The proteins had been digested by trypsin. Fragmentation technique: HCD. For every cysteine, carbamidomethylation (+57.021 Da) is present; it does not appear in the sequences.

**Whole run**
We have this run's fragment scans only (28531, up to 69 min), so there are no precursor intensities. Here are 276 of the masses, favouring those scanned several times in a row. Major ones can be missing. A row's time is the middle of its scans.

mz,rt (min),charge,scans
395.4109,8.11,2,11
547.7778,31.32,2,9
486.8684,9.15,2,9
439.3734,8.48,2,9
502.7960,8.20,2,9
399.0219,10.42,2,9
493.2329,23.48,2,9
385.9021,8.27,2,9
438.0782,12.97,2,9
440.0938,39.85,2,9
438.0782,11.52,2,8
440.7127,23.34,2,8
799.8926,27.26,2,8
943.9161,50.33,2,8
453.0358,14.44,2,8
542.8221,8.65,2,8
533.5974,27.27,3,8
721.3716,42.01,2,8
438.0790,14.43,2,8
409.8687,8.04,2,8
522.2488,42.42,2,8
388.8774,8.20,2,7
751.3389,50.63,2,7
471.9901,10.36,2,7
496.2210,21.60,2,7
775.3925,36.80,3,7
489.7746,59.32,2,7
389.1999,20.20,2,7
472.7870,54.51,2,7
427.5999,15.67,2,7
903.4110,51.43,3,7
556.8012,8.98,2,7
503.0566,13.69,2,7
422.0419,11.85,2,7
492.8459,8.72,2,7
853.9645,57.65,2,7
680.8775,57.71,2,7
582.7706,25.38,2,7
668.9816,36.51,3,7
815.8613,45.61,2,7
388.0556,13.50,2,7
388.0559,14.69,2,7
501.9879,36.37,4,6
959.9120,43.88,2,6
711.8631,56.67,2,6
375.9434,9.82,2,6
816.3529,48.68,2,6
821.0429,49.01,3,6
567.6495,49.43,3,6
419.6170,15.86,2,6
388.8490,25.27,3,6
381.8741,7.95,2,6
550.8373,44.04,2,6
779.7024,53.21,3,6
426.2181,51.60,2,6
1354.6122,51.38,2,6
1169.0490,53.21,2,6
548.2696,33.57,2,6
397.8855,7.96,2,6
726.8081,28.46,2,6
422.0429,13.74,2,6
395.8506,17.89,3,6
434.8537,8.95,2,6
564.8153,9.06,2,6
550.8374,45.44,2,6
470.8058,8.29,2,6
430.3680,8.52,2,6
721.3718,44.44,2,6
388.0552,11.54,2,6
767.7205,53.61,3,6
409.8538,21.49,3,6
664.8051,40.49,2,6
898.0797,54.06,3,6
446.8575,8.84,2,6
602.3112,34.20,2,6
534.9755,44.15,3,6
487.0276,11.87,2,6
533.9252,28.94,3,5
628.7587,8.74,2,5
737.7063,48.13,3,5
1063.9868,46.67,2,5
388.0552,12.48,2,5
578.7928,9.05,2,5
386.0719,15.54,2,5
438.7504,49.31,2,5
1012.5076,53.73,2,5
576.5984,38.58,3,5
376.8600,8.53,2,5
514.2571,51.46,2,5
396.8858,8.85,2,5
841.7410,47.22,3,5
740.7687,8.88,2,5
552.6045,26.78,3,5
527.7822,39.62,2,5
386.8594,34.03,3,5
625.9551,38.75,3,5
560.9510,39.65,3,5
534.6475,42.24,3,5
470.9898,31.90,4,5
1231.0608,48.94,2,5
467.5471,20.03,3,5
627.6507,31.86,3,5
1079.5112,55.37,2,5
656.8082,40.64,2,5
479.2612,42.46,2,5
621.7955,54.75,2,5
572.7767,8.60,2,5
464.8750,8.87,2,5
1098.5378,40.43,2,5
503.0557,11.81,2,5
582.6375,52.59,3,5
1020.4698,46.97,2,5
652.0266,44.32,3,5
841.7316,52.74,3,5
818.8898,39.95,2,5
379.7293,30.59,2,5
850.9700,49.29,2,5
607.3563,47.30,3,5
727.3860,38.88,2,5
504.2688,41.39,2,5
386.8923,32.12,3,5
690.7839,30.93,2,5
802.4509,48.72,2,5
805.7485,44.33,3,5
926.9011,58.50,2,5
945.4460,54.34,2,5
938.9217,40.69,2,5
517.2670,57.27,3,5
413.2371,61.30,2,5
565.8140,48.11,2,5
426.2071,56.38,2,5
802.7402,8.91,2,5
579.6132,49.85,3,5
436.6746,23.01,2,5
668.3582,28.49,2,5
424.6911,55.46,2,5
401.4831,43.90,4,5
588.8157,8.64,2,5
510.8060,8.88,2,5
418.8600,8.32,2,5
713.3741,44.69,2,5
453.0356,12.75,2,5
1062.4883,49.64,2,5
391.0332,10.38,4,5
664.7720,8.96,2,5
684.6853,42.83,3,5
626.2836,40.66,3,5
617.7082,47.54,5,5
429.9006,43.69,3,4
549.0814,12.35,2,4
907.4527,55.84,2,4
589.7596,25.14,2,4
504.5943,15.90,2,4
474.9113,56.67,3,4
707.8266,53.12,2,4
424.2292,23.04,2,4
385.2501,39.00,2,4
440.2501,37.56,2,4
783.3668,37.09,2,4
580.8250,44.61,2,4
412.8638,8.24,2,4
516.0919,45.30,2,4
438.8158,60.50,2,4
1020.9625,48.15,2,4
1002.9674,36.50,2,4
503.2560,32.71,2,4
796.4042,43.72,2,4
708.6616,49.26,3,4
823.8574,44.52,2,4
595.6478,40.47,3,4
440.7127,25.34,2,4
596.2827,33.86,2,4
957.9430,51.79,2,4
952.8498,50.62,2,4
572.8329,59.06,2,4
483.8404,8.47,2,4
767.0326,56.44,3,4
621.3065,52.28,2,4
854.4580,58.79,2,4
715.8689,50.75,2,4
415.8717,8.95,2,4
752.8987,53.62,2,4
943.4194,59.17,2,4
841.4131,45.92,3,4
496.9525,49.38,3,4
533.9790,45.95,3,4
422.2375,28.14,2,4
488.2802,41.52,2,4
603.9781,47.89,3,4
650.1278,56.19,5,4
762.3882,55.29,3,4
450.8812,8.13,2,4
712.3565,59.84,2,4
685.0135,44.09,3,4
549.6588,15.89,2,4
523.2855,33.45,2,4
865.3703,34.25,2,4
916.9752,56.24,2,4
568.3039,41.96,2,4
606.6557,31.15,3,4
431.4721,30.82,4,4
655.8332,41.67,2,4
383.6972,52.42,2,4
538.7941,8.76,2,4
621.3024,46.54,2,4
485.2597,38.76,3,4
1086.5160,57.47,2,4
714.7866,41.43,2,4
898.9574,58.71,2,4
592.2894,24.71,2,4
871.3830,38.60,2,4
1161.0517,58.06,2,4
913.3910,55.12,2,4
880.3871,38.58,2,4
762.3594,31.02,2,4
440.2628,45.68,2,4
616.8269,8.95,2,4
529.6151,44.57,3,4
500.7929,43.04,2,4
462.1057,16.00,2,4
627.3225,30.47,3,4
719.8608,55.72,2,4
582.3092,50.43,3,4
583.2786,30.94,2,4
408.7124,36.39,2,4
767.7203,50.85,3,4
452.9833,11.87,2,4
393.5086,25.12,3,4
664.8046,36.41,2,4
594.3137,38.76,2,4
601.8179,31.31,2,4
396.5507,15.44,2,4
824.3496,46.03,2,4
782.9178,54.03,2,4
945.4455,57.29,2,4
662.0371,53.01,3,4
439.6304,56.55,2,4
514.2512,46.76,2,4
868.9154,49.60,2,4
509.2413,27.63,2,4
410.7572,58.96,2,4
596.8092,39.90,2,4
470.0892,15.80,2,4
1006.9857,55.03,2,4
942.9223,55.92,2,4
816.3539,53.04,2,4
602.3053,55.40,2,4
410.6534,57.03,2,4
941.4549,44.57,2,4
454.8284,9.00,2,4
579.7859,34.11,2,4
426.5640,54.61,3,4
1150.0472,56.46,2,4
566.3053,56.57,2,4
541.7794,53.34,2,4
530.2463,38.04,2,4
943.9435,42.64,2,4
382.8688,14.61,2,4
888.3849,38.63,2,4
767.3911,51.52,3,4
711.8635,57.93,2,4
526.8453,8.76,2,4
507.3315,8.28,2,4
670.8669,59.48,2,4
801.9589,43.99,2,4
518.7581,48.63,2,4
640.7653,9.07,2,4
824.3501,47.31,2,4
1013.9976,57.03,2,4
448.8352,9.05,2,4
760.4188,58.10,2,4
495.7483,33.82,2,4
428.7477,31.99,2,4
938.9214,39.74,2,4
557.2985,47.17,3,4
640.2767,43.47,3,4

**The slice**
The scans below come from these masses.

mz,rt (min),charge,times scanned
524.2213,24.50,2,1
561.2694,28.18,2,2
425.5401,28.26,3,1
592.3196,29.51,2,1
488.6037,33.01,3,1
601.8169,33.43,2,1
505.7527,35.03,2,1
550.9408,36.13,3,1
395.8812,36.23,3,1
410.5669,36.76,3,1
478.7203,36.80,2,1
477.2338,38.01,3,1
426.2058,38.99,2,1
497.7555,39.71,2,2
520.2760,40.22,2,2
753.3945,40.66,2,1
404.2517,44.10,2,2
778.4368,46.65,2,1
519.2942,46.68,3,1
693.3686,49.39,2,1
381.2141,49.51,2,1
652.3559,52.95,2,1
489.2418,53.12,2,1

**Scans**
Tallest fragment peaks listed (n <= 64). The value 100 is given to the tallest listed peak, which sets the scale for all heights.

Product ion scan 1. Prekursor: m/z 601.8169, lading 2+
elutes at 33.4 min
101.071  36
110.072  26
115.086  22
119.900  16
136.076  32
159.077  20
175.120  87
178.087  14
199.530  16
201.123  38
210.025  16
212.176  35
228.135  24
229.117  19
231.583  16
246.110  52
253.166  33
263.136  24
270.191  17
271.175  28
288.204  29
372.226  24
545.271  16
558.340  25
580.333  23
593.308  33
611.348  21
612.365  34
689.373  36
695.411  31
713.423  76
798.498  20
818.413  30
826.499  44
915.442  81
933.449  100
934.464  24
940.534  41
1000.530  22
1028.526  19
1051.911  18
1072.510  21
Best match: LRDEMAAQLR (prob. 99%)
Identified fragments: 101.071 [Imm-Q]; 175.120 [y1]; 253.166 [b2-NH3]; 270.191 [b2]; 271.175 [y2-NH3]; 288.204 [y2]; 545.271 [y9²⁺]; 558.340 [y5]; 593.308 [prec-NH3²⁺]; 689.373 [y6]; 818.413 [y7]; 915.442 [b8]; 933.449 [y8]; 1000.530 [a9]; 1028.526 [b9]; 1072.510 [y9-NH3]

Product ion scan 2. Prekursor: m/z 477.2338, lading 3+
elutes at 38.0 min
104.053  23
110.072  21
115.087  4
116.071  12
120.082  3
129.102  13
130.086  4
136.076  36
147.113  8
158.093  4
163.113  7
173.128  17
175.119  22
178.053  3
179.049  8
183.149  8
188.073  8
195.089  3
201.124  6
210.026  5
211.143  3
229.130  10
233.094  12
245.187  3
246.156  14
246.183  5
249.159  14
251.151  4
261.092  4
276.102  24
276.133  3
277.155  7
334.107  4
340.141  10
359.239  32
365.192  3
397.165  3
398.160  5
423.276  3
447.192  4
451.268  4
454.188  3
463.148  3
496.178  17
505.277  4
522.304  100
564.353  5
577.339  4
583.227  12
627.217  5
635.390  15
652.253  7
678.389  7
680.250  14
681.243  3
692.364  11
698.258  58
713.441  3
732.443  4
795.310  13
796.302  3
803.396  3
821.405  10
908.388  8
Best match: AMHGGEDPLYIAR (prob. 99%)
Identified fragments: 104.053 [Imm-M]; 110.072 [Imm-H]; 136.076 [Imm-Y]; 158.093 [y1-NH3]; 175.119 [y1]; 183.149 [int PL-CO]; 195.089 [int HG]; 211.143 [int PL]; 229.130 [y2-NH3]; 246.156 [y2]; 249.159 [int LY-CO]; 277.155 [int LY]; 340.141 [b3]; 359.239 [y3]; 397.165 [b4]; 398.160 [b8²⁺]; 454.188 [b5]; 505.277 [y4-NH3]; 522.304 [y4]; 583.227 [b6]; 635.390 [y5]; 680.250 [b7-H2O]; 698.258 [b7]; 732.443 [y6]; 795.310 [b8]; 908.388 [b9]
Further peaks fit a co-eluting peptide: MEDSMLVK [z=2] - 147.113 [y1]; 246.183 [y2]; 261.092 [b2]; 463.148 [b4]; 577.339 [y5]; 692.364 [y6]; 821.405 [y7]

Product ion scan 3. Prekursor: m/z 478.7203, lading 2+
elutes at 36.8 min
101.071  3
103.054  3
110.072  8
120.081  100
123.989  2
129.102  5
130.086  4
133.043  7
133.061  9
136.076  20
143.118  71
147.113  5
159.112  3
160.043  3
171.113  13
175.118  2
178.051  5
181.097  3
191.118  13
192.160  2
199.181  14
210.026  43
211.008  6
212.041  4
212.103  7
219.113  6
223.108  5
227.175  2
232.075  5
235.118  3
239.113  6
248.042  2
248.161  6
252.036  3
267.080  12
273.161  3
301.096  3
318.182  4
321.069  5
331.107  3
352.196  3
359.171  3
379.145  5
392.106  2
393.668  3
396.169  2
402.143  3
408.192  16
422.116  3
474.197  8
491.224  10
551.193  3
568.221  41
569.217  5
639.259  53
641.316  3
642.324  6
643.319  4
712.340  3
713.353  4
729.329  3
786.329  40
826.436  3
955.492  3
Best match: GLFACCTK (prob. 99%)
Identified fragments: 120.081 [Imm-F]; 129.102 [y1-H2O]; 130.086 [y1-NH3]; 133.043 [Imm-C(cam)]; 143.118 [a2]; 147.113 [y1]; 171.113 [b2]; 191.118 [int FA-CO]; 219.113 [int FA]; 232.075 [int AC]; 248.161 [y2]; 318.182 [b3]; 321.069 [int CC]; 379.145 [int FAC]; 392.106 [int ACC]; 393.668 [y6²⁺]; 408.192 [y3]; 422.116 [int CCT]; 551.193 [y4-NH3]; 568.221 [y4]; 639.259 [y5]; 786.329 [y6]

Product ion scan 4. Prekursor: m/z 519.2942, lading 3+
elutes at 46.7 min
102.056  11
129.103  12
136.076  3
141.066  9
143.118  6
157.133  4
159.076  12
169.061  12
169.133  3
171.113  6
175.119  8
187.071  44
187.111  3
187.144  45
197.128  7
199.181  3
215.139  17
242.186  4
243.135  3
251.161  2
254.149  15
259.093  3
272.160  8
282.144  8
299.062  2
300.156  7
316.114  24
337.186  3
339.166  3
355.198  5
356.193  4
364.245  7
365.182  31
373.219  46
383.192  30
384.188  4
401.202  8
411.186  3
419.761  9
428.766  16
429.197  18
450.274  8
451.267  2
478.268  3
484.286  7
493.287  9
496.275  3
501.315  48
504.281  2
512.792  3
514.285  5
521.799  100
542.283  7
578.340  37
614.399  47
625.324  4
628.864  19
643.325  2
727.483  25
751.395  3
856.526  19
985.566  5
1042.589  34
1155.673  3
Best match: EGLTLGEELIKPTR (prob. 99%)
Identified fragments: 102.056 [a1]; 143.118 [int GL-CO]; 159.076 [a2]; 169.061 [b2-H2O]; 171.113 [int GL]; 175.119 [y1]; 187.071 [b2]; 187.111 [y3²⁺]; 187.144 [int LT-CO]; 197.128 [int LT-H2O]; 215.139 [int LT]; 242.186 [int IK]; 243.135 [int EL]; 251.161 [y4²⁺]; 259.093 [int EE]; 272.160 [a3]; 282.144 [b3-H2O]; 300.156 [b3]; 316.114 [int GEE]; 356.193 [y3-NH3]; 364.245 [y6²⁺]; 373.219 [y3]; 383.192 [b4-H2O]; 401.202 [b4]; 419.761 [y7-H2O²⁺]; 428.766 [y7²⁺]; 429.197 [int LGEE]; 484.286 [y4-NH3]; 493.287 [y8²⁺]; 496.275 [b5-H2O]; 501.315 [y4]; 512.792 [y9-H2O²⁺]; 514.285 [b5]; 521.799 [y9²⁺]; 578.340 [y10²⁺]; 614.399 [y5]; 628.864 [y11²⁺]; 727.483 [y6]; 856.526 [y7]; 985.566 [y8]; 1042.589 [y9]; 1155.673 [y10]

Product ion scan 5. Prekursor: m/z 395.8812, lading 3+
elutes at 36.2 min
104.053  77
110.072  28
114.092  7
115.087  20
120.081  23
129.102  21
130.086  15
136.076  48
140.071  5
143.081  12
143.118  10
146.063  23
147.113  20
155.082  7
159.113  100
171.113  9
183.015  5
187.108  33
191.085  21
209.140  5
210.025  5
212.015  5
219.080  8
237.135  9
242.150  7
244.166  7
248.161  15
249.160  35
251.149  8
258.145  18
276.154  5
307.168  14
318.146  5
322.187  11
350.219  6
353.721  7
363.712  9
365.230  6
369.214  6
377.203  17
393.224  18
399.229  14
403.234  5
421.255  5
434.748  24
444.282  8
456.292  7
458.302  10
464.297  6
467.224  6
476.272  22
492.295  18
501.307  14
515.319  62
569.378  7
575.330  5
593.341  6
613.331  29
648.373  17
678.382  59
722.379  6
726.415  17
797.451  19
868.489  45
Best match: MSVAALHVTEK (prob. 99%)
Identified fragments: 104.053 [Imm-M]; 110.072 [Imm-H]; 129.102 [y1-H2O]; 130.086 [y1-NH3]; 147.113 [y1]; 191.085 [a2]; 219.080 [b2]; 242.150 [int VAA]; 258.145 [y2-H2O]; 276.154 [y2]; 307.168 [y5²⁺]; 318.146 [b3]; 322.187 [int ALH]; 350.219 [int LHV]; 363.712 [y6²⁺]; 377.203 [y3]; 393.224 [int AALH]; 399.229 [y7²⁺]; 421.255 [int ALHV]; 434.748 [y8²⁺]; 467.224 [int HVTE]; 476.272 [y4]; 613.331 [y5]; 726.415 [y6]; 797.451 [y7]; 868.489 [y8]

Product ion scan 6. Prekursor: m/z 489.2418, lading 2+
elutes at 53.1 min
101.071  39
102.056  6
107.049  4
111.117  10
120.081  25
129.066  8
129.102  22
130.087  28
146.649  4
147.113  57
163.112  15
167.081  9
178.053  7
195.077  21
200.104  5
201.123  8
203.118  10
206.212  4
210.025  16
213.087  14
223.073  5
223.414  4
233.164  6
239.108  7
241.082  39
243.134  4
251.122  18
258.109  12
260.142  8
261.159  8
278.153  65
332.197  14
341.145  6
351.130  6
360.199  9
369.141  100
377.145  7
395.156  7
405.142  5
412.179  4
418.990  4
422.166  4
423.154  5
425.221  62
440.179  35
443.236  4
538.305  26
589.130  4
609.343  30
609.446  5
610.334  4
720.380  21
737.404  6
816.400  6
Best match: [-17.0265]-QEQALFMK (prob. 99%)
Identified fragments: 101.071 [Imm-Q]; 102.056 [Imm-E]; 120.081 [Imm-F]; 129.102 [y1-H2O]; 130.087 [y1-NH3]; 147.113 [y1]; 200.104 [int QA]; 213.087 [a2]; 223.073 [b2-H2O]; 233.164 [int LF-CO]; 241.082 [b2]; 258.109 [int EQ]; 260.142 [y2-H2O]; 261.159 [int LF]; 278.153 [y2]; 332.197 [int ALF]; 341.145 [a3]; 351.130 [b3-H2O]; 369.141 [b3]; 422.166 [b4-H2O]; 423.154 [b4-NH3]; 425.221 [y3]; 440.179 [b4]; 538.305 [y4]; 609.343 [y5]; 720.380 [y6-NH3]; 737.404 [y6]

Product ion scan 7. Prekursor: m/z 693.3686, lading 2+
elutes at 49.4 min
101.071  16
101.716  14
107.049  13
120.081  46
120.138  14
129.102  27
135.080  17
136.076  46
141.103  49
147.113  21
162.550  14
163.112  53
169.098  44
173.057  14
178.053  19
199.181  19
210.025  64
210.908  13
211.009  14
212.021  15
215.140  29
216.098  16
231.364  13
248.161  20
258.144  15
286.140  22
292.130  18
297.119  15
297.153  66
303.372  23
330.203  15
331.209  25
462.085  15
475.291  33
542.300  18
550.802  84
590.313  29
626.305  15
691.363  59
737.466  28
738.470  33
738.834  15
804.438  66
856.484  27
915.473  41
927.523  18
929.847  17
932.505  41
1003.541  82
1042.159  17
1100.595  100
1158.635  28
Best match: DGLPAQLTDLNTK (prob. 99%)
Identified fragments: 101.071 [Imm-Q]; 129.102 [y1-H2O]; 147.113 [y1]; 173.057 [b2]; 248.161 [y2]; 258.144 [a3]; 286.140 [b3]; 475.291 [y4]; 550.802 [y10²⁺]; 590.313 [y5]; 691.363 [y6]; 804.438 [y7]; 915.473 [y8-NH3]; 932.505 [y8]; 1003.541 [y9]; 1100.595 [y10]

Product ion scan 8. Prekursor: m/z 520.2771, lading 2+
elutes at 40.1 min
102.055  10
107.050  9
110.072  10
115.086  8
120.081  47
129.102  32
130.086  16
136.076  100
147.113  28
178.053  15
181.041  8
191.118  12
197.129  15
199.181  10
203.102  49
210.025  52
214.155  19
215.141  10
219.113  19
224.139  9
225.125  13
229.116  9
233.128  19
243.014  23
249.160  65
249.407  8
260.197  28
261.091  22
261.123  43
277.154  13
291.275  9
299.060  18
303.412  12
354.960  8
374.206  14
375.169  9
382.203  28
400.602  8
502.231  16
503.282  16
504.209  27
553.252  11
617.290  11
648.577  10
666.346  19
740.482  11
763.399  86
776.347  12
Best match: IYPYNELK (prob. 80%)
Identified fragments: 102.055 [Imm-E]; 129.102 [y1-H2O]; 130.086 [y1-NH3]; 136.076 [Imm-Y]; 147.113 [y1]; 249.160 [a2]; 260.197 [y2]; 277.154 [b2]; 374.206 [b3]; 375.169 [int PYN]; 382.203 [y6²⁺]; 503.282 [y4]; 504.209 [int PYNE]; 617.290 [int PYNEL]; 666.346 [y5]; 763.399 [y6]

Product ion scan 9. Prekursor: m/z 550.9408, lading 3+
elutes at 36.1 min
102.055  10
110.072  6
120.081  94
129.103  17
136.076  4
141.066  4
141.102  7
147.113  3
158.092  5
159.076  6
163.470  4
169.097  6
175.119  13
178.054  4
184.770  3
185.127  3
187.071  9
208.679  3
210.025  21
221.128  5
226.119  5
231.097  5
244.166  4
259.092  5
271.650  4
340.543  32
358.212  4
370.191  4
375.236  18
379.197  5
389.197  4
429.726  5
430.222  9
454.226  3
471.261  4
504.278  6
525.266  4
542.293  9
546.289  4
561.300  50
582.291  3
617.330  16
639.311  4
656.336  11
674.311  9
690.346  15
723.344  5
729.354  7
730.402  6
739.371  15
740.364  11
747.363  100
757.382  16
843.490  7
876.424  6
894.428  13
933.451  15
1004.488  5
Best match: KLDNANTFGEGESLR (prob. 99%)
Identified fragments: 102.055 [Imm-E]; 120.081 [Imm-F]; 158.092 [y1-NH3]; 159.076 [int GE-CO]; 175.119 [y1]; 187.071 [int GE]; 271.650 [b5²⁺]; 358.212 [y3-NH3]; 370.191 [b7-H2O²⁺]; 375.236 [y3]; 379.197 [b7²⁺]; 454.226 [b4-NH3]; 471.261 [b4]; 504.278 [y4]; 525.266 [b5-NH3]; 542.293 [b5]; 561.300 [y5]; 639.311 [b6-NH3]; 656.336 [b6]; 690.346 [y6]; 729.354 [y7-H2O]; 739.371 [b7-H2O]; 740.364 [b7-NH3]; 747.363 [y7]; 757.382 [b7]; 876.424 [y8-H2O]; 894.428 [y8]

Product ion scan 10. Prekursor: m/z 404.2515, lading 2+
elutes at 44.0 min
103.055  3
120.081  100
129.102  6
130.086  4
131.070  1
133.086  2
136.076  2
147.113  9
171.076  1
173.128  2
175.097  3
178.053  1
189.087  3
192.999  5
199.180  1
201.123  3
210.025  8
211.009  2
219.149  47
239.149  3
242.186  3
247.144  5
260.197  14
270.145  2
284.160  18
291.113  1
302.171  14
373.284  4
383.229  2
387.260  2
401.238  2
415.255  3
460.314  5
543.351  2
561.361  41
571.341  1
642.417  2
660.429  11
Best match: FVTSLLK (prob. 99%)
Identified fragments: 120.081 [Imm-F]; 129.102 [y1-H2O]; 130.086 [y1-NH3]; 147.113 [y1]; 171.076 [int TS-H2O]; 173.128 [int VT-CO]; 189.087 [int TS]; 201.123 [int VT]; 219.149 [a2]; 242.186 [y2-H2O]; 247.144 [b2]; 260.197 [y2]; 284.160 [int TSL-H2O]; 302.171 [int TSL]; 373.284 [y3]; 401.238 [int VTSL]; 415.255 [int TSLL]; 460.314 [y4]; 543.351 [y5-H2O]; 561.361 [y5]; 642.417 [y6-H2O]; 660.429 [y6]

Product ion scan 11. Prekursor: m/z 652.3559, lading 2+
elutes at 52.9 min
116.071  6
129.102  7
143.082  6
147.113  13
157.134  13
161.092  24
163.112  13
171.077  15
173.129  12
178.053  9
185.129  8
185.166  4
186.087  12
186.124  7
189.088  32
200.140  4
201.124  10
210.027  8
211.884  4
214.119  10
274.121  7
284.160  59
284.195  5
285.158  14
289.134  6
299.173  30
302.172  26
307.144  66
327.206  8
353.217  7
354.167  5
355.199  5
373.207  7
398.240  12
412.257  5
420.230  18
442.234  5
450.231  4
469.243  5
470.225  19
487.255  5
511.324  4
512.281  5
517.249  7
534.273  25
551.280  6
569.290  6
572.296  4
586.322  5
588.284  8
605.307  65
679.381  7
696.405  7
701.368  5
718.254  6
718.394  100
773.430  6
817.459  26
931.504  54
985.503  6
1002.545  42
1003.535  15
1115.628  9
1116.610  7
Best match: TSLANVIANICK (prob. 99%)
Identified fragments: 129.102 [y1-H2O]; 147.113 [y1]; 157.134 [int LA-CO]; 161.092 [a2]; 171.077 [b2-H2O]; 173.129 [int SL-CO]; 185.129 [int LA]; 186.087 [int AN]; 186.124 [int NV-CO]; 189.088 [b2]; 201.124 [int SL]; 214.119 [int NV]; 274.121 [int IC]; 284.160 [b3-H2O]; 284.195 [int VIA]; 285.158 [int ANV]; 289.134 [y2-H2O]; 299.173 [int LAN]; 302.172 [b3]; 307.144 [y2]; 327.206 [int NVI]; 355.199 [b4-H2O]; 373.207 [b4]; 398.240 [int LANV]; 412.257 [int IANI]; 420.230 [y3]; 469.243 [b5-H2O]; 470.225 [b5-NH3]; 487.255 [b5]; 517.249 [y4-NH3]; 534.273 [y4]; 569.290 [b6-NH3]; 586.322 [b6]; 588.284 [y5-NH3]; 605.307 [y5]; 701.368 [y6-NH3]; 718.394 [y6]; 817.459 [y7]; 931.504 [y8]; 1002.545 [y9]; 1115.628 [y10]

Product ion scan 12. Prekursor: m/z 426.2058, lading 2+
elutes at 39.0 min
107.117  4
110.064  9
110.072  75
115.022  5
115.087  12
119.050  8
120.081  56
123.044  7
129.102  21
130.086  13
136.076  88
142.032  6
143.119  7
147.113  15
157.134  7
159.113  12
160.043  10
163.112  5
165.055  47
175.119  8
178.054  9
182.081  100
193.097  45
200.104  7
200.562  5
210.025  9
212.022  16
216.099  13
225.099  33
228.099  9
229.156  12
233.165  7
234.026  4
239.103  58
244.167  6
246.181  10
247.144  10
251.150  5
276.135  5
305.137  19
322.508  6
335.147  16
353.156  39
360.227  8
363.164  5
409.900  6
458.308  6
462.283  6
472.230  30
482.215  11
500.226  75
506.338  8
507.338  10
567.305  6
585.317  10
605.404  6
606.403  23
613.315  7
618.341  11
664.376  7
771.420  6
Best match: HSQFIGY (prob. 90%)
Identified fragments: 110.072 [Imm-H]; 120.081 [Imm-F]; 136.076 [Imm-Y]; 182.081 [y1]; 216.099 [int SQ]; 225.099 [b2]; 239.103 [y2]; 276.135 [int QF]; 335.147 [b3-H2O]; 353.156 [b3]; 363.164 [int SQF]; 472.230 [a4]; 482.215 [b4-H2O]; 500.226 [b4]; 585.317 [a5]; 613.315 [b5]

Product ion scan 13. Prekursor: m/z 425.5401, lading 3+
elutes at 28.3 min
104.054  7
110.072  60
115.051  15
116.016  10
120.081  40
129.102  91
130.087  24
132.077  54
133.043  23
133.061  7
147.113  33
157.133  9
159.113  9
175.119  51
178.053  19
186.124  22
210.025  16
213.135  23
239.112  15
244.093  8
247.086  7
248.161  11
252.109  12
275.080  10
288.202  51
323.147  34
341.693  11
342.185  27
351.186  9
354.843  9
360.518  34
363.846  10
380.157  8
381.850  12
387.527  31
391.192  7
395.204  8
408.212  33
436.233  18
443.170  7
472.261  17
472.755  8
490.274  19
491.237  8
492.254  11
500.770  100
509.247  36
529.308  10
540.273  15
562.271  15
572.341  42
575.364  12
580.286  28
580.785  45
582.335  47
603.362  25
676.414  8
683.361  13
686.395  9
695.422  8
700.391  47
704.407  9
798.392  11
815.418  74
Best match: NCGKDQFHIR (prob. 99%)
Identified fragments: 110.072 [Imm-H]; 120.081 [Imm-F]; 133.043 [Imm-C(cam)]; 175.119 [y1]; 186.124 [int GK]; 213.135 [y3²⁺]; 244.093 [int DQ]; 247.086 [a2]; 275.080 [b2]; 288.202 [y2]; 342.185 [y5-NH3²⁺]; 387.527 [y9³⁺]; 408.212 [y6²⁺]; 443.170 [b4-NH3]; 472.261 [y7²⁺]; 492.254 [y8-NH3²⁺]; 500.770 [y8²⁺]; 580.785 [y9²⁺]; 683.361 [y5-NH3]; 700.391 [y5]; 798.392 [y6-NH3]; 815.418 [y6]
Further peaks fit a co-eluting peptide: HTVGNALGGHAIK [z=3] - 147.113 [y1]; 239.112 [b2]; 395.204 [b4]; 509.247 [b5]; 580.286 [b6]; 582.335 [y6]; 695.422 [y7]

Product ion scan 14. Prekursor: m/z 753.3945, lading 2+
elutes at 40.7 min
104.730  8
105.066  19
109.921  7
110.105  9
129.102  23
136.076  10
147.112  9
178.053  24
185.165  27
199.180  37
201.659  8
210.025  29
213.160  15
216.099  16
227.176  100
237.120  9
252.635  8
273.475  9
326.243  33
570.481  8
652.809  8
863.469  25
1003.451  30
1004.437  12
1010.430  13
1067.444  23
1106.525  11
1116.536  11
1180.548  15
Best match: ILVIGGGTAGCAM[+15.9949]AAK (prob. 90%)
Identified fragments: 129.102 [y1-H2O]; 147.112 [y1]; 185.165 [int LV-CO]; 199.180 [a2]; 213.160 [int LV]; 216.099 [int GGT]; 227.176 [b2]; 326.243 [b3]; 1010.430 [y11]; 1067.444 [y12]; 1116.536 [y13-CH4SO]; 1180.548 [y13]

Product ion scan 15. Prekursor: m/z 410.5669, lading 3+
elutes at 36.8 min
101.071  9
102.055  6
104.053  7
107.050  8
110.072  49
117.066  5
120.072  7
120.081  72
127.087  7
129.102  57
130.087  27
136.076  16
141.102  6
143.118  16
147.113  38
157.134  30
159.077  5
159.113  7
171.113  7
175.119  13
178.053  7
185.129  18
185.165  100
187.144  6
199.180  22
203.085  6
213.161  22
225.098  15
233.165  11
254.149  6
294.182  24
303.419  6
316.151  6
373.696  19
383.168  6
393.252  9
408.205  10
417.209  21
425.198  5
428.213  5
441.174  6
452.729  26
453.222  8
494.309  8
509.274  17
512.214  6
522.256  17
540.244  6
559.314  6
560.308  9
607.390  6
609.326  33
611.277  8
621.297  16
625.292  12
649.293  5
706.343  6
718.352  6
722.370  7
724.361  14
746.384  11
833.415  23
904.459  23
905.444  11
Best match: VILASHSEVFK (prob. 99%)
Identified fragments: 102.055 [Imm-E]; 110.072 [Imm-H]; 120.081 [Imm-F]; 129.102 [y1-H2O]; 130.087 [y1-NH3]; 147.113 [y1]; 157.134 [int LA-CO]; 159.077 [int AS]; 185.129 [int LA]; 185.165 [a2]; 213.161 [b2]; 225.098 [int SH]; 294.182 [y2]; 316.151 [int SEV]; 373.696 [y6²⁺]; 383.168 [int ASHS]; 393.252 [y3]; 408.205 [y7-H2O²⁺]; 417.209 [y7²⁺]; 441.174 [int SHSE]; 452.729 [y8²⁺]; 509.274 [y9²⁺]; 609.326 [y5]; 746.384 [y6]; 833.415 [y7]; 904.459 [y8]

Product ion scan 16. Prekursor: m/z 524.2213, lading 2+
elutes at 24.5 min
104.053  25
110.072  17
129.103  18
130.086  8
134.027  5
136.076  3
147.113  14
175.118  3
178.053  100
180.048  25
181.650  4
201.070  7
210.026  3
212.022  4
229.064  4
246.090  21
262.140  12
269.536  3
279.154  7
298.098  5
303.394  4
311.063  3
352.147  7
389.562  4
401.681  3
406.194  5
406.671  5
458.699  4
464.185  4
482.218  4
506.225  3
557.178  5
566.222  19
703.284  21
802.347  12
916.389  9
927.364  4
Best match: MNVHCGSDK (prob. 99%)
Identified fragments: 104.053 [Imm-M]; 110.072 [Imm-H]; 129.103 [y1-H2O]; 130.086 [y1-NH3]; 147.113 [y1]; 229.064 [b2-NH3]; 246.090 [b2]; 262.140 [y2]; 298.098 [int HC]; 352.147 [y6²⁺]; 401.681 [y7²⁺]; 406.194 [y4]; 458.699 [y8²⁺]; 482.218 [b4]; 566.222 [y5]; 703.284 [y6]; 802.347 [y7]; 916.389 [y8]

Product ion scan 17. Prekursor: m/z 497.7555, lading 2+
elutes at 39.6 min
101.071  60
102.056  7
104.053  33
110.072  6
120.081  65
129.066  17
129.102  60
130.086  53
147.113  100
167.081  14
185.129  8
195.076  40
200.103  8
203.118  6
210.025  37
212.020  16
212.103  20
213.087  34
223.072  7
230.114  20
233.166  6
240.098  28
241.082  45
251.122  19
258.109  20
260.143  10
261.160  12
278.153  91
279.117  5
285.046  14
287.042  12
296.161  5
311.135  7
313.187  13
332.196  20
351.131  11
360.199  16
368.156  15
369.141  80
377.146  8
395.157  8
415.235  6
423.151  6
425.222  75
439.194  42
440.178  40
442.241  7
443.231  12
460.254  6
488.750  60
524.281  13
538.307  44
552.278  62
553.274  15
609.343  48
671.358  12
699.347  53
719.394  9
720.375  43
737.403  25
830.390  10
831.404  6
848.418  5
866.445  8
Relative to scan 6, the neutral mass is about 17.03 Da heavier. Recurring here: scan 6's y1, y2, y3, y4, y5 and y6. Shifted by that mass: that scan's b2 to 258.109.
Best match: QEQALFMK (prob. 99%)
Identified fragments: 101.071 [a1]; 102.056 [Imm-E]; 104.053 [Imm-M]; 120.081 [Imm-F]; 129.102 [y1-H2O]; 130.086 [y1-NH3]; 147.113 [y1]; 185.129 [int AL]; 200.103 [int QA]; 230.114 [a2]; 233.166 [int LF-CO]; 240.098 [b2-H2O]; 241.082 [b2-NH3]; 251.122 [int FM-CO]; 258.109 [b2]; 260.143 [y2-H2O]; 261.160 [int LF]; 278.153 [y2]; 279.117 [int FM]; 313.187 [int QAL]; 332.196 [int ALF]; 368.156 [b3-H2O]; 369.141 [b3-NH3]; 425.222 [y3]; 439.194 [b4-H2O]; 440.178 [b4-NH3]; 460.254 [int QALF]; 488.750 [prec-H2O²⁺]; 538.307 [y4]; 552.278 [b5-H2O]; 609.343 [y5]; 699.347 [b6-H2O]; 720.375 [y6-NH3]; 737.403 [y6]; 830.390 [b7-H2O]; 866.445 [y7]

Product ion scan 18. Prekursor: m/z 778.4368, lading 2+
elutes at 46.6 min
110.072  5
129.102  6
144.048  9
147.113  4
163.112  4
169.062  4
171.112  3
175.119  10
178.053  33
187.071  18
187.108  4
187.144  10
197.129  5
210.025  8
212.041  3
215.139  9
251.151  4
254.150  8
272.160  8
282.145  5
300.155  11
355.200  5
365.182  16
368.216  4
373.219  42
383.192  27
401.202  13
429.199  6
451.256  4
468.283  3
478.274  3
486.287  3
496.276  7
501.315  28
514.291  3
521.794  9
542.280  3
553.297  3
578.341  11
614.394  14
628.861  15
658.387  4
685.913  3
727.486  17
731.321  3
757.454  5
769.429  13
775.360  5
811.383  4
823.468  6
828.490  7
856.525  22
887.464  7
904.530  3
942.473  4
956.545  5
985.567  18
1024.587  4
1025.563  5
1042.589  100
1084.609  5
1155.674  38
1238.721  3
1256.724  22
Same neutral mass as scan 4, at another charge and at about the same time. Shared peaks include that scan's y6, y7, y8, y9, y9²⁺, y10, y10²⁺ and y11²⁺.
Best match: EGLTLGEELIKPTR (prob. 99%)
Identified fragments: 169.062 [b2-H2O]; 171.112 [int GL]; 175.119 [y1]; 187.071 [b2]; 187.144 [int LT-CO]; 197.129 [int LT-H2O]; 215.139 [int LT]; 272.160 [a3]; 282.145 [b3-H2O]; 300.155 [b3]; 373.219 [y3]; 383.192 [b4-H2O]; 401.202 [b4]; 429.199 [int LGEE]; 496.276 [b5-H2O]; 501.315 [y4]; 514.291 [b5]; 521.794 [y9²⁺]; 553.297 [b6-H2O]; 578.341 [y10²⁺]; 614.394 [y5]; 628.861 [y11²⁺]; 727.486 [y6]; 769.429 [prec-H2O²⁺]; 811.383 [b8-H2O]; 856.525 [y7]; 942.473 [b9]; 985.567 [y8]; 1024.587 [y9-H2O]; 1025.563 [y9-NH3]; 1042.589 [y9]; 1155.674 [y10]; 1238.721 [y11-H2O]; 1256.724 [y11]

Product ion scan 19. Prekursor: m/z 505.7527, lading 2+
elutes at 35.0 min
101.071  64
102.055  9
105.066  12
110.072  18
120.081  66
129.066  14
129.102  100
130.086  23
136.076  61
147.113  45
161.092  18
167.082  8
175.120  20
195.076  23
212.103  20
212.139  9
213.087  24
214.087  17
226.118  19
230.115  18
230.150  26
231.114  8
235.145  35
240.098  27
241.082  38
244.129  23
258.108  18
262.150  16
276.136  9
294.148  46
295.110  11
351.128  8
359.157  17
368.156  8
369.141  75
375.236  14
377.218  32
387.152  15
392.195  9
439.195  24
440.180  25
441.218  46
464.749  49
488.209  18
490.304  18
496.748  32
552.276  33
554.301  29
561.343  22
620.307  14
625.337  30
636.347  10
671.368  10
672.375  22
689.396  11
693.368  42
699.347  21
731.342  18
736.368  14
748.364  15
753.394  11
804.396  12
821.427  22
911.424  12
Against scan 17, this peptide measures about 15.99 Da heavier. The peaks in common include that scan's b2 and y1. Shifted by that mass: scan 17's y2 to 294.148, y3 to 441.218, y4 to 554.301, y5 to 625.337, y6 to 753.394.
Best match: QEQALFM[+15.9949]K (prob. 99%)
Identified fragments: 101.071 [a1]; 102.055 [Imm-E]; 120.081 [Imm-F]; 129.102 [y1-H2O]; 130.086 [y1-NH3]; 147.113 [y1]; 230.115 [a2]; 230.150 [y2-CH4SO]; 240.098 [b2-H2O]; 241.082 [b2-NH3]; 258.108 [b2]; 276.136 [y2-H2O]; 294.148 [y2]; 295.110 [int FM[+15.9949]]; 368.156 [b3-H2O]; 369.141 [b3-NH3]; 377.218 [y3-CH4SO]; 439.195 [b4-H2O]; 440.180 [b4-NH3]; 441.218 [y3]; 490.304 [y4-CH4SO]; 496.748 [prec-H2O²⁺]; 552.276 [b5-H2O]; 554.301 [y4]; 561.343 [y5-CH4SO]; 625.337 [y5]; 689.396 [y6-CH4SO]; 699.347 [b6-H2O]; 736.368 [y6-NH3]; 753.394 [y6]

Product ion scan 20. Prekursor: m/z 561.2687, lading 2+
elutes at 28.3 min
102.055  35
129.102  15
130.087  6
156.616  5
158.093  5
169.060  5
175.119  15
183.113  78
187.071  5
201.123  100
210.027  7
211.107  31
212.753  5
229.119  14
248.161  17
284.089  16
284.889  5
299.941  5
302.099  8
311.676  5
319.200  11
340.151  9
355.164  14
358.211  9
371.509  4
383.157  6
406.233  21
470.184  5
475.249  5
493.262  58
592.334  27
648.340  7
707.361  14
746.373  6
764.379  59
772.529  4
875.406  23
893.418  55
Best match: EVEGDVSSATK (prob. 99%)
Identified fragments: 102.055 [a1]; 129.102 [y1-H2O]; 130.087 [y1-NH3]; 169.060 [int EG-H2O]; 187.071 [int EG]; 201.123 [a2]; 211.107 [b2-H2O]; 229.119 [b2]; 248.161 [y2]; 284.089 [int EGD-H2O]; 302.099 [int EGD]; 319.200 [y3]; 340.151 [b3-H2O]; 406.233 [y4]; 475.249 [y5-H2O]; 493.262 [y5]; 592.334 [y6]; 707.361 [y7]; 746.373 [y8-H2O]; 764.379 [y8]; 875.406 [y9-H2O]; 893.418 [y9]

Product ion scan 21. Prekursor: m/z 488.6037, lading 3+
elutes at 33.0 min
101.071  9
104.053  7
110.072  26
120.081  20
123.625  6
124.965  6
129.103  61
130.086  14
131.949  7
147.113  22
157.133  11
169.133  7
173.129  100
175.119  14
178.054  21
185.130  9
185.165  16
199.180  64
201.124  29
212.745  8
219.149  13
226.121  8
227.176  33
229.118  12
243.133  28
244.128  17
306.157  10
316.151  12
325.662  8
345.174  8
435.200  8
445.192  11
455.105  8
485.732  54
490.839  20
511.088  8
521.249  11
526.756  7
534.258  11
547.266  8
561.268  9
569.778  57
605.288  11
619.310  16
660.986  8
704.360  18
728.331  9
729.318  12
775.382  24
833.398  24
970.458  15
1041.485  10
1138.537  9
Best match: ILVPAHEVENSQK (prob. 90%)
Identified fragments: 101.071 [Imm-Q]; 110.072 [Imm-H]; 129.103 [y1-H2O]; 130.086 [y1-NH3]; 147.113 [y1]; 199.180 [a2]; 201.124 [int EV-CO]; 227.176 [b2]; 229.118 [int EV]; 306.157 [int PAH]; 345.174 [y3-NH3]; 435.200 [int PAHE]; 485.732 [y8²⁺]; 521.249 [y9²⁺]; 561.268 [y10-NH3²⁺]; 569.778 [y10²⁺]; 605.288 [y5]; 619.310 [y11²⁺]; 704.360 [y6]; 833.398 [y7]; 970.458 [y8]; 1041.485 [y9]; 1138.537 [y10]

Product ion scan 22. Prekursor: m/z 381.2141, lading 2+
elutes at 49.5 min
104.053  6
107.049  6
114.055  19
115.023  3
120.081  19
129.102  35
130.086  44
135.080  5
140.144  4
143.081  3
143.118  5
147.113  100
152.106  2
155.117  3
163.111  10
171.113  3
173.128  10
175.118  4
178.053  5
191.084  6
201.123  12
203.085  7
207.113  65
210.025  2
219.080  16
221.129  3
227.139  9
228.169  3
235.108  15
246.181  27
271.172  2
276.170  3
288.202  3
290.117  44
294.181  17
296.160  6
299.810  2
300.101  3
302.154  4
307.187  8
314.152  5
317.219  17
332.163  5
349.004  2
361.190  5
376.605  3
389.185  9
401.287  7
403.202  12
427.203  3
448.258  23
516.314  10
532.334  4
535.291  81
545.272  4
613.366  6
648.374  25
Best match: [+42.0106]-ALSMAVK (prob. 99%)
Identified fragments: 104.053 [Imm-M]; 114.055 [b1]; 129.102 [y1-H2O]; 130.086 [y1-NH3]; 143.118 [int AV-CO]; 147.113 [y1]; 171.113 [int AV]; 173.128 [int LS-CO]; 191.084 [int SM-CO]; 201.123 [int LS]; 203.085 [int MA]; 219.080 [int SM]; 227.139 [b2]; 228.169 [y2-H2O]; 246.181 [y2]; 290.117 [int SMA]; 296.160 [b3-H2O]; 302.154 [int MAV]; 314.152 [int LSM-H2O]; 317.219 [y3]; 332.163 [int LSM]; 389.185 [int SMAV]; 403.202 [int LSMA]; 427.203 [b4-H2O]; 448.258 [y4]; 535.291 [y5]; 648.374 [y6]

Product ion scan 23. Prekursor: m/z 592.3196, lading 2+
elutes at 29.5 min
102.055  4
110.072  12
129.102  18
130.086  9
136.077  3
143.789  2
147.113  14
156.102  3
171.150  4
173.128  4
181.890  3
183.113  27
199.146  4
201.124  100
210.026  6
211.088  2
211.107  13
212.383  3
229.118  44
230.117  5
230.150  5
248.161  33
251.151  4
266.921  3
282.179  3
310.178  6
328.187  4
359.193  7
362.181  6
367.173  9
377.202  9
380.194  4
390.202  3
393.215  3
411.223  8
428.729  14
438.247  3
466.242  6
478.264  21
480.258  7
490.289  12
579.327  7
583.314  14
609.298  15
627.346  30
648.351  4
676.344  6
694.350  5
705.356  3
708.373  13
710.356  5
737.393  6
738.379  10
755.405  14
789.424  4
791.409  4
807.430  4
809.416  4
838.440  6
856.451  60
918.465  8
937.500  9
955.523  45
Best match: EVVTQHLETK (prob. 99%)
Identified fragments: 102.055 [a1]; 110.072 [Imm-H]; 129.102 [y1-H2O]; 130.086 [y1-NH3]; 147.113 [y1]; 171.150 [int VV-CO]; 199.146 [int VV]; 201.124 [a2]; 211.107 [b2-H2O]; 229.118 [b2]; 230.150 [y2-H2O]; 248.161 [y2]; 251.151 [int HL]; 310.178 [b3-H2O]; 328.187 [b3]; 359.193 [y3-H2O]; 362.181 [int HLE-H2O]; 367.173 [int TQH]; 377.202 [y3]; 380.194 [int HLE]; 411.223 [b4-H2O]; 428.729 [y7²⁺]; 466.242 [int VTQH]; 478.264 [y8²⁺]; 480.258 [int TQHL]; 490.289 [y4]; 583.314 [prec-H2O²⁺]; 627.346 [y5]; 676.344 [b6-H2O]; 694.350 [b6]; 737.393 [y6-H2O]; 738.379 [y6-NH3]; 755.405 [y6]; 789.424 [b7-H2O]; 807.430 [b7]; 838.440 [y7-H2O]; 856.451 [y7]; 918.465 [b8-H2O]; 937.500 [y8-H2O]; 955.523 [y8]

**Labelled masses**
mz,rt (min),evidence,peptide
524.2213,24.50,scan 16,MNVHCGSDK
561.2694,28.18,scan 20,EVEGDVSSATK
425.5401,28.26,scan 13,NCGKDQFHIR
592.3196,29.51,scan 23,EVVTQHLETK
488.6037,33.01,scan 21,ILVPAHEVENSQK
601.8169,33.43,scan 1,LRDEMAAQLR
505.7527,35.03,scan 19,QEQALFM[+15.9949]K
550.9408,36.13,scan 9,KLDNANTFGEGESLR
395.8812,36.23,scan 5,MSVAALHVTEK
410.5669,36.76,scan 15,VILASHSEVFK
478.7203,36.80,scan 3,GLFACCTK
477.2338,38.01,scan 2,AMHGGEDPLYIAR
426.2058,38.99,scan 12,HSQFIGY
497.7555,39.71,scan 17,QEQALFMK
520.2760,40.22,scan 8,IYPYNELK (uncertain)
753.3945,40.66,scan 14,ILVIGGGTAGCAM[+15.9949]AAK
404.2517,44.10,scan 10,FVTSLLK
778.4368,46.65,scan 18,EGLTLGEELIKPTR
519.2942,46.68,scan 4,EGLTLGEELIKPTR
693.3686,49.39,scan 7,DGLPAQLTDLNTK
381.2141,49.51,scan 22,[+42.0106]-ALSMAVK
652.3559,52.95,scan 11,TSLANVIANICK
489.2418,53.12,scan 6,[-17.0265]-QEQALFMK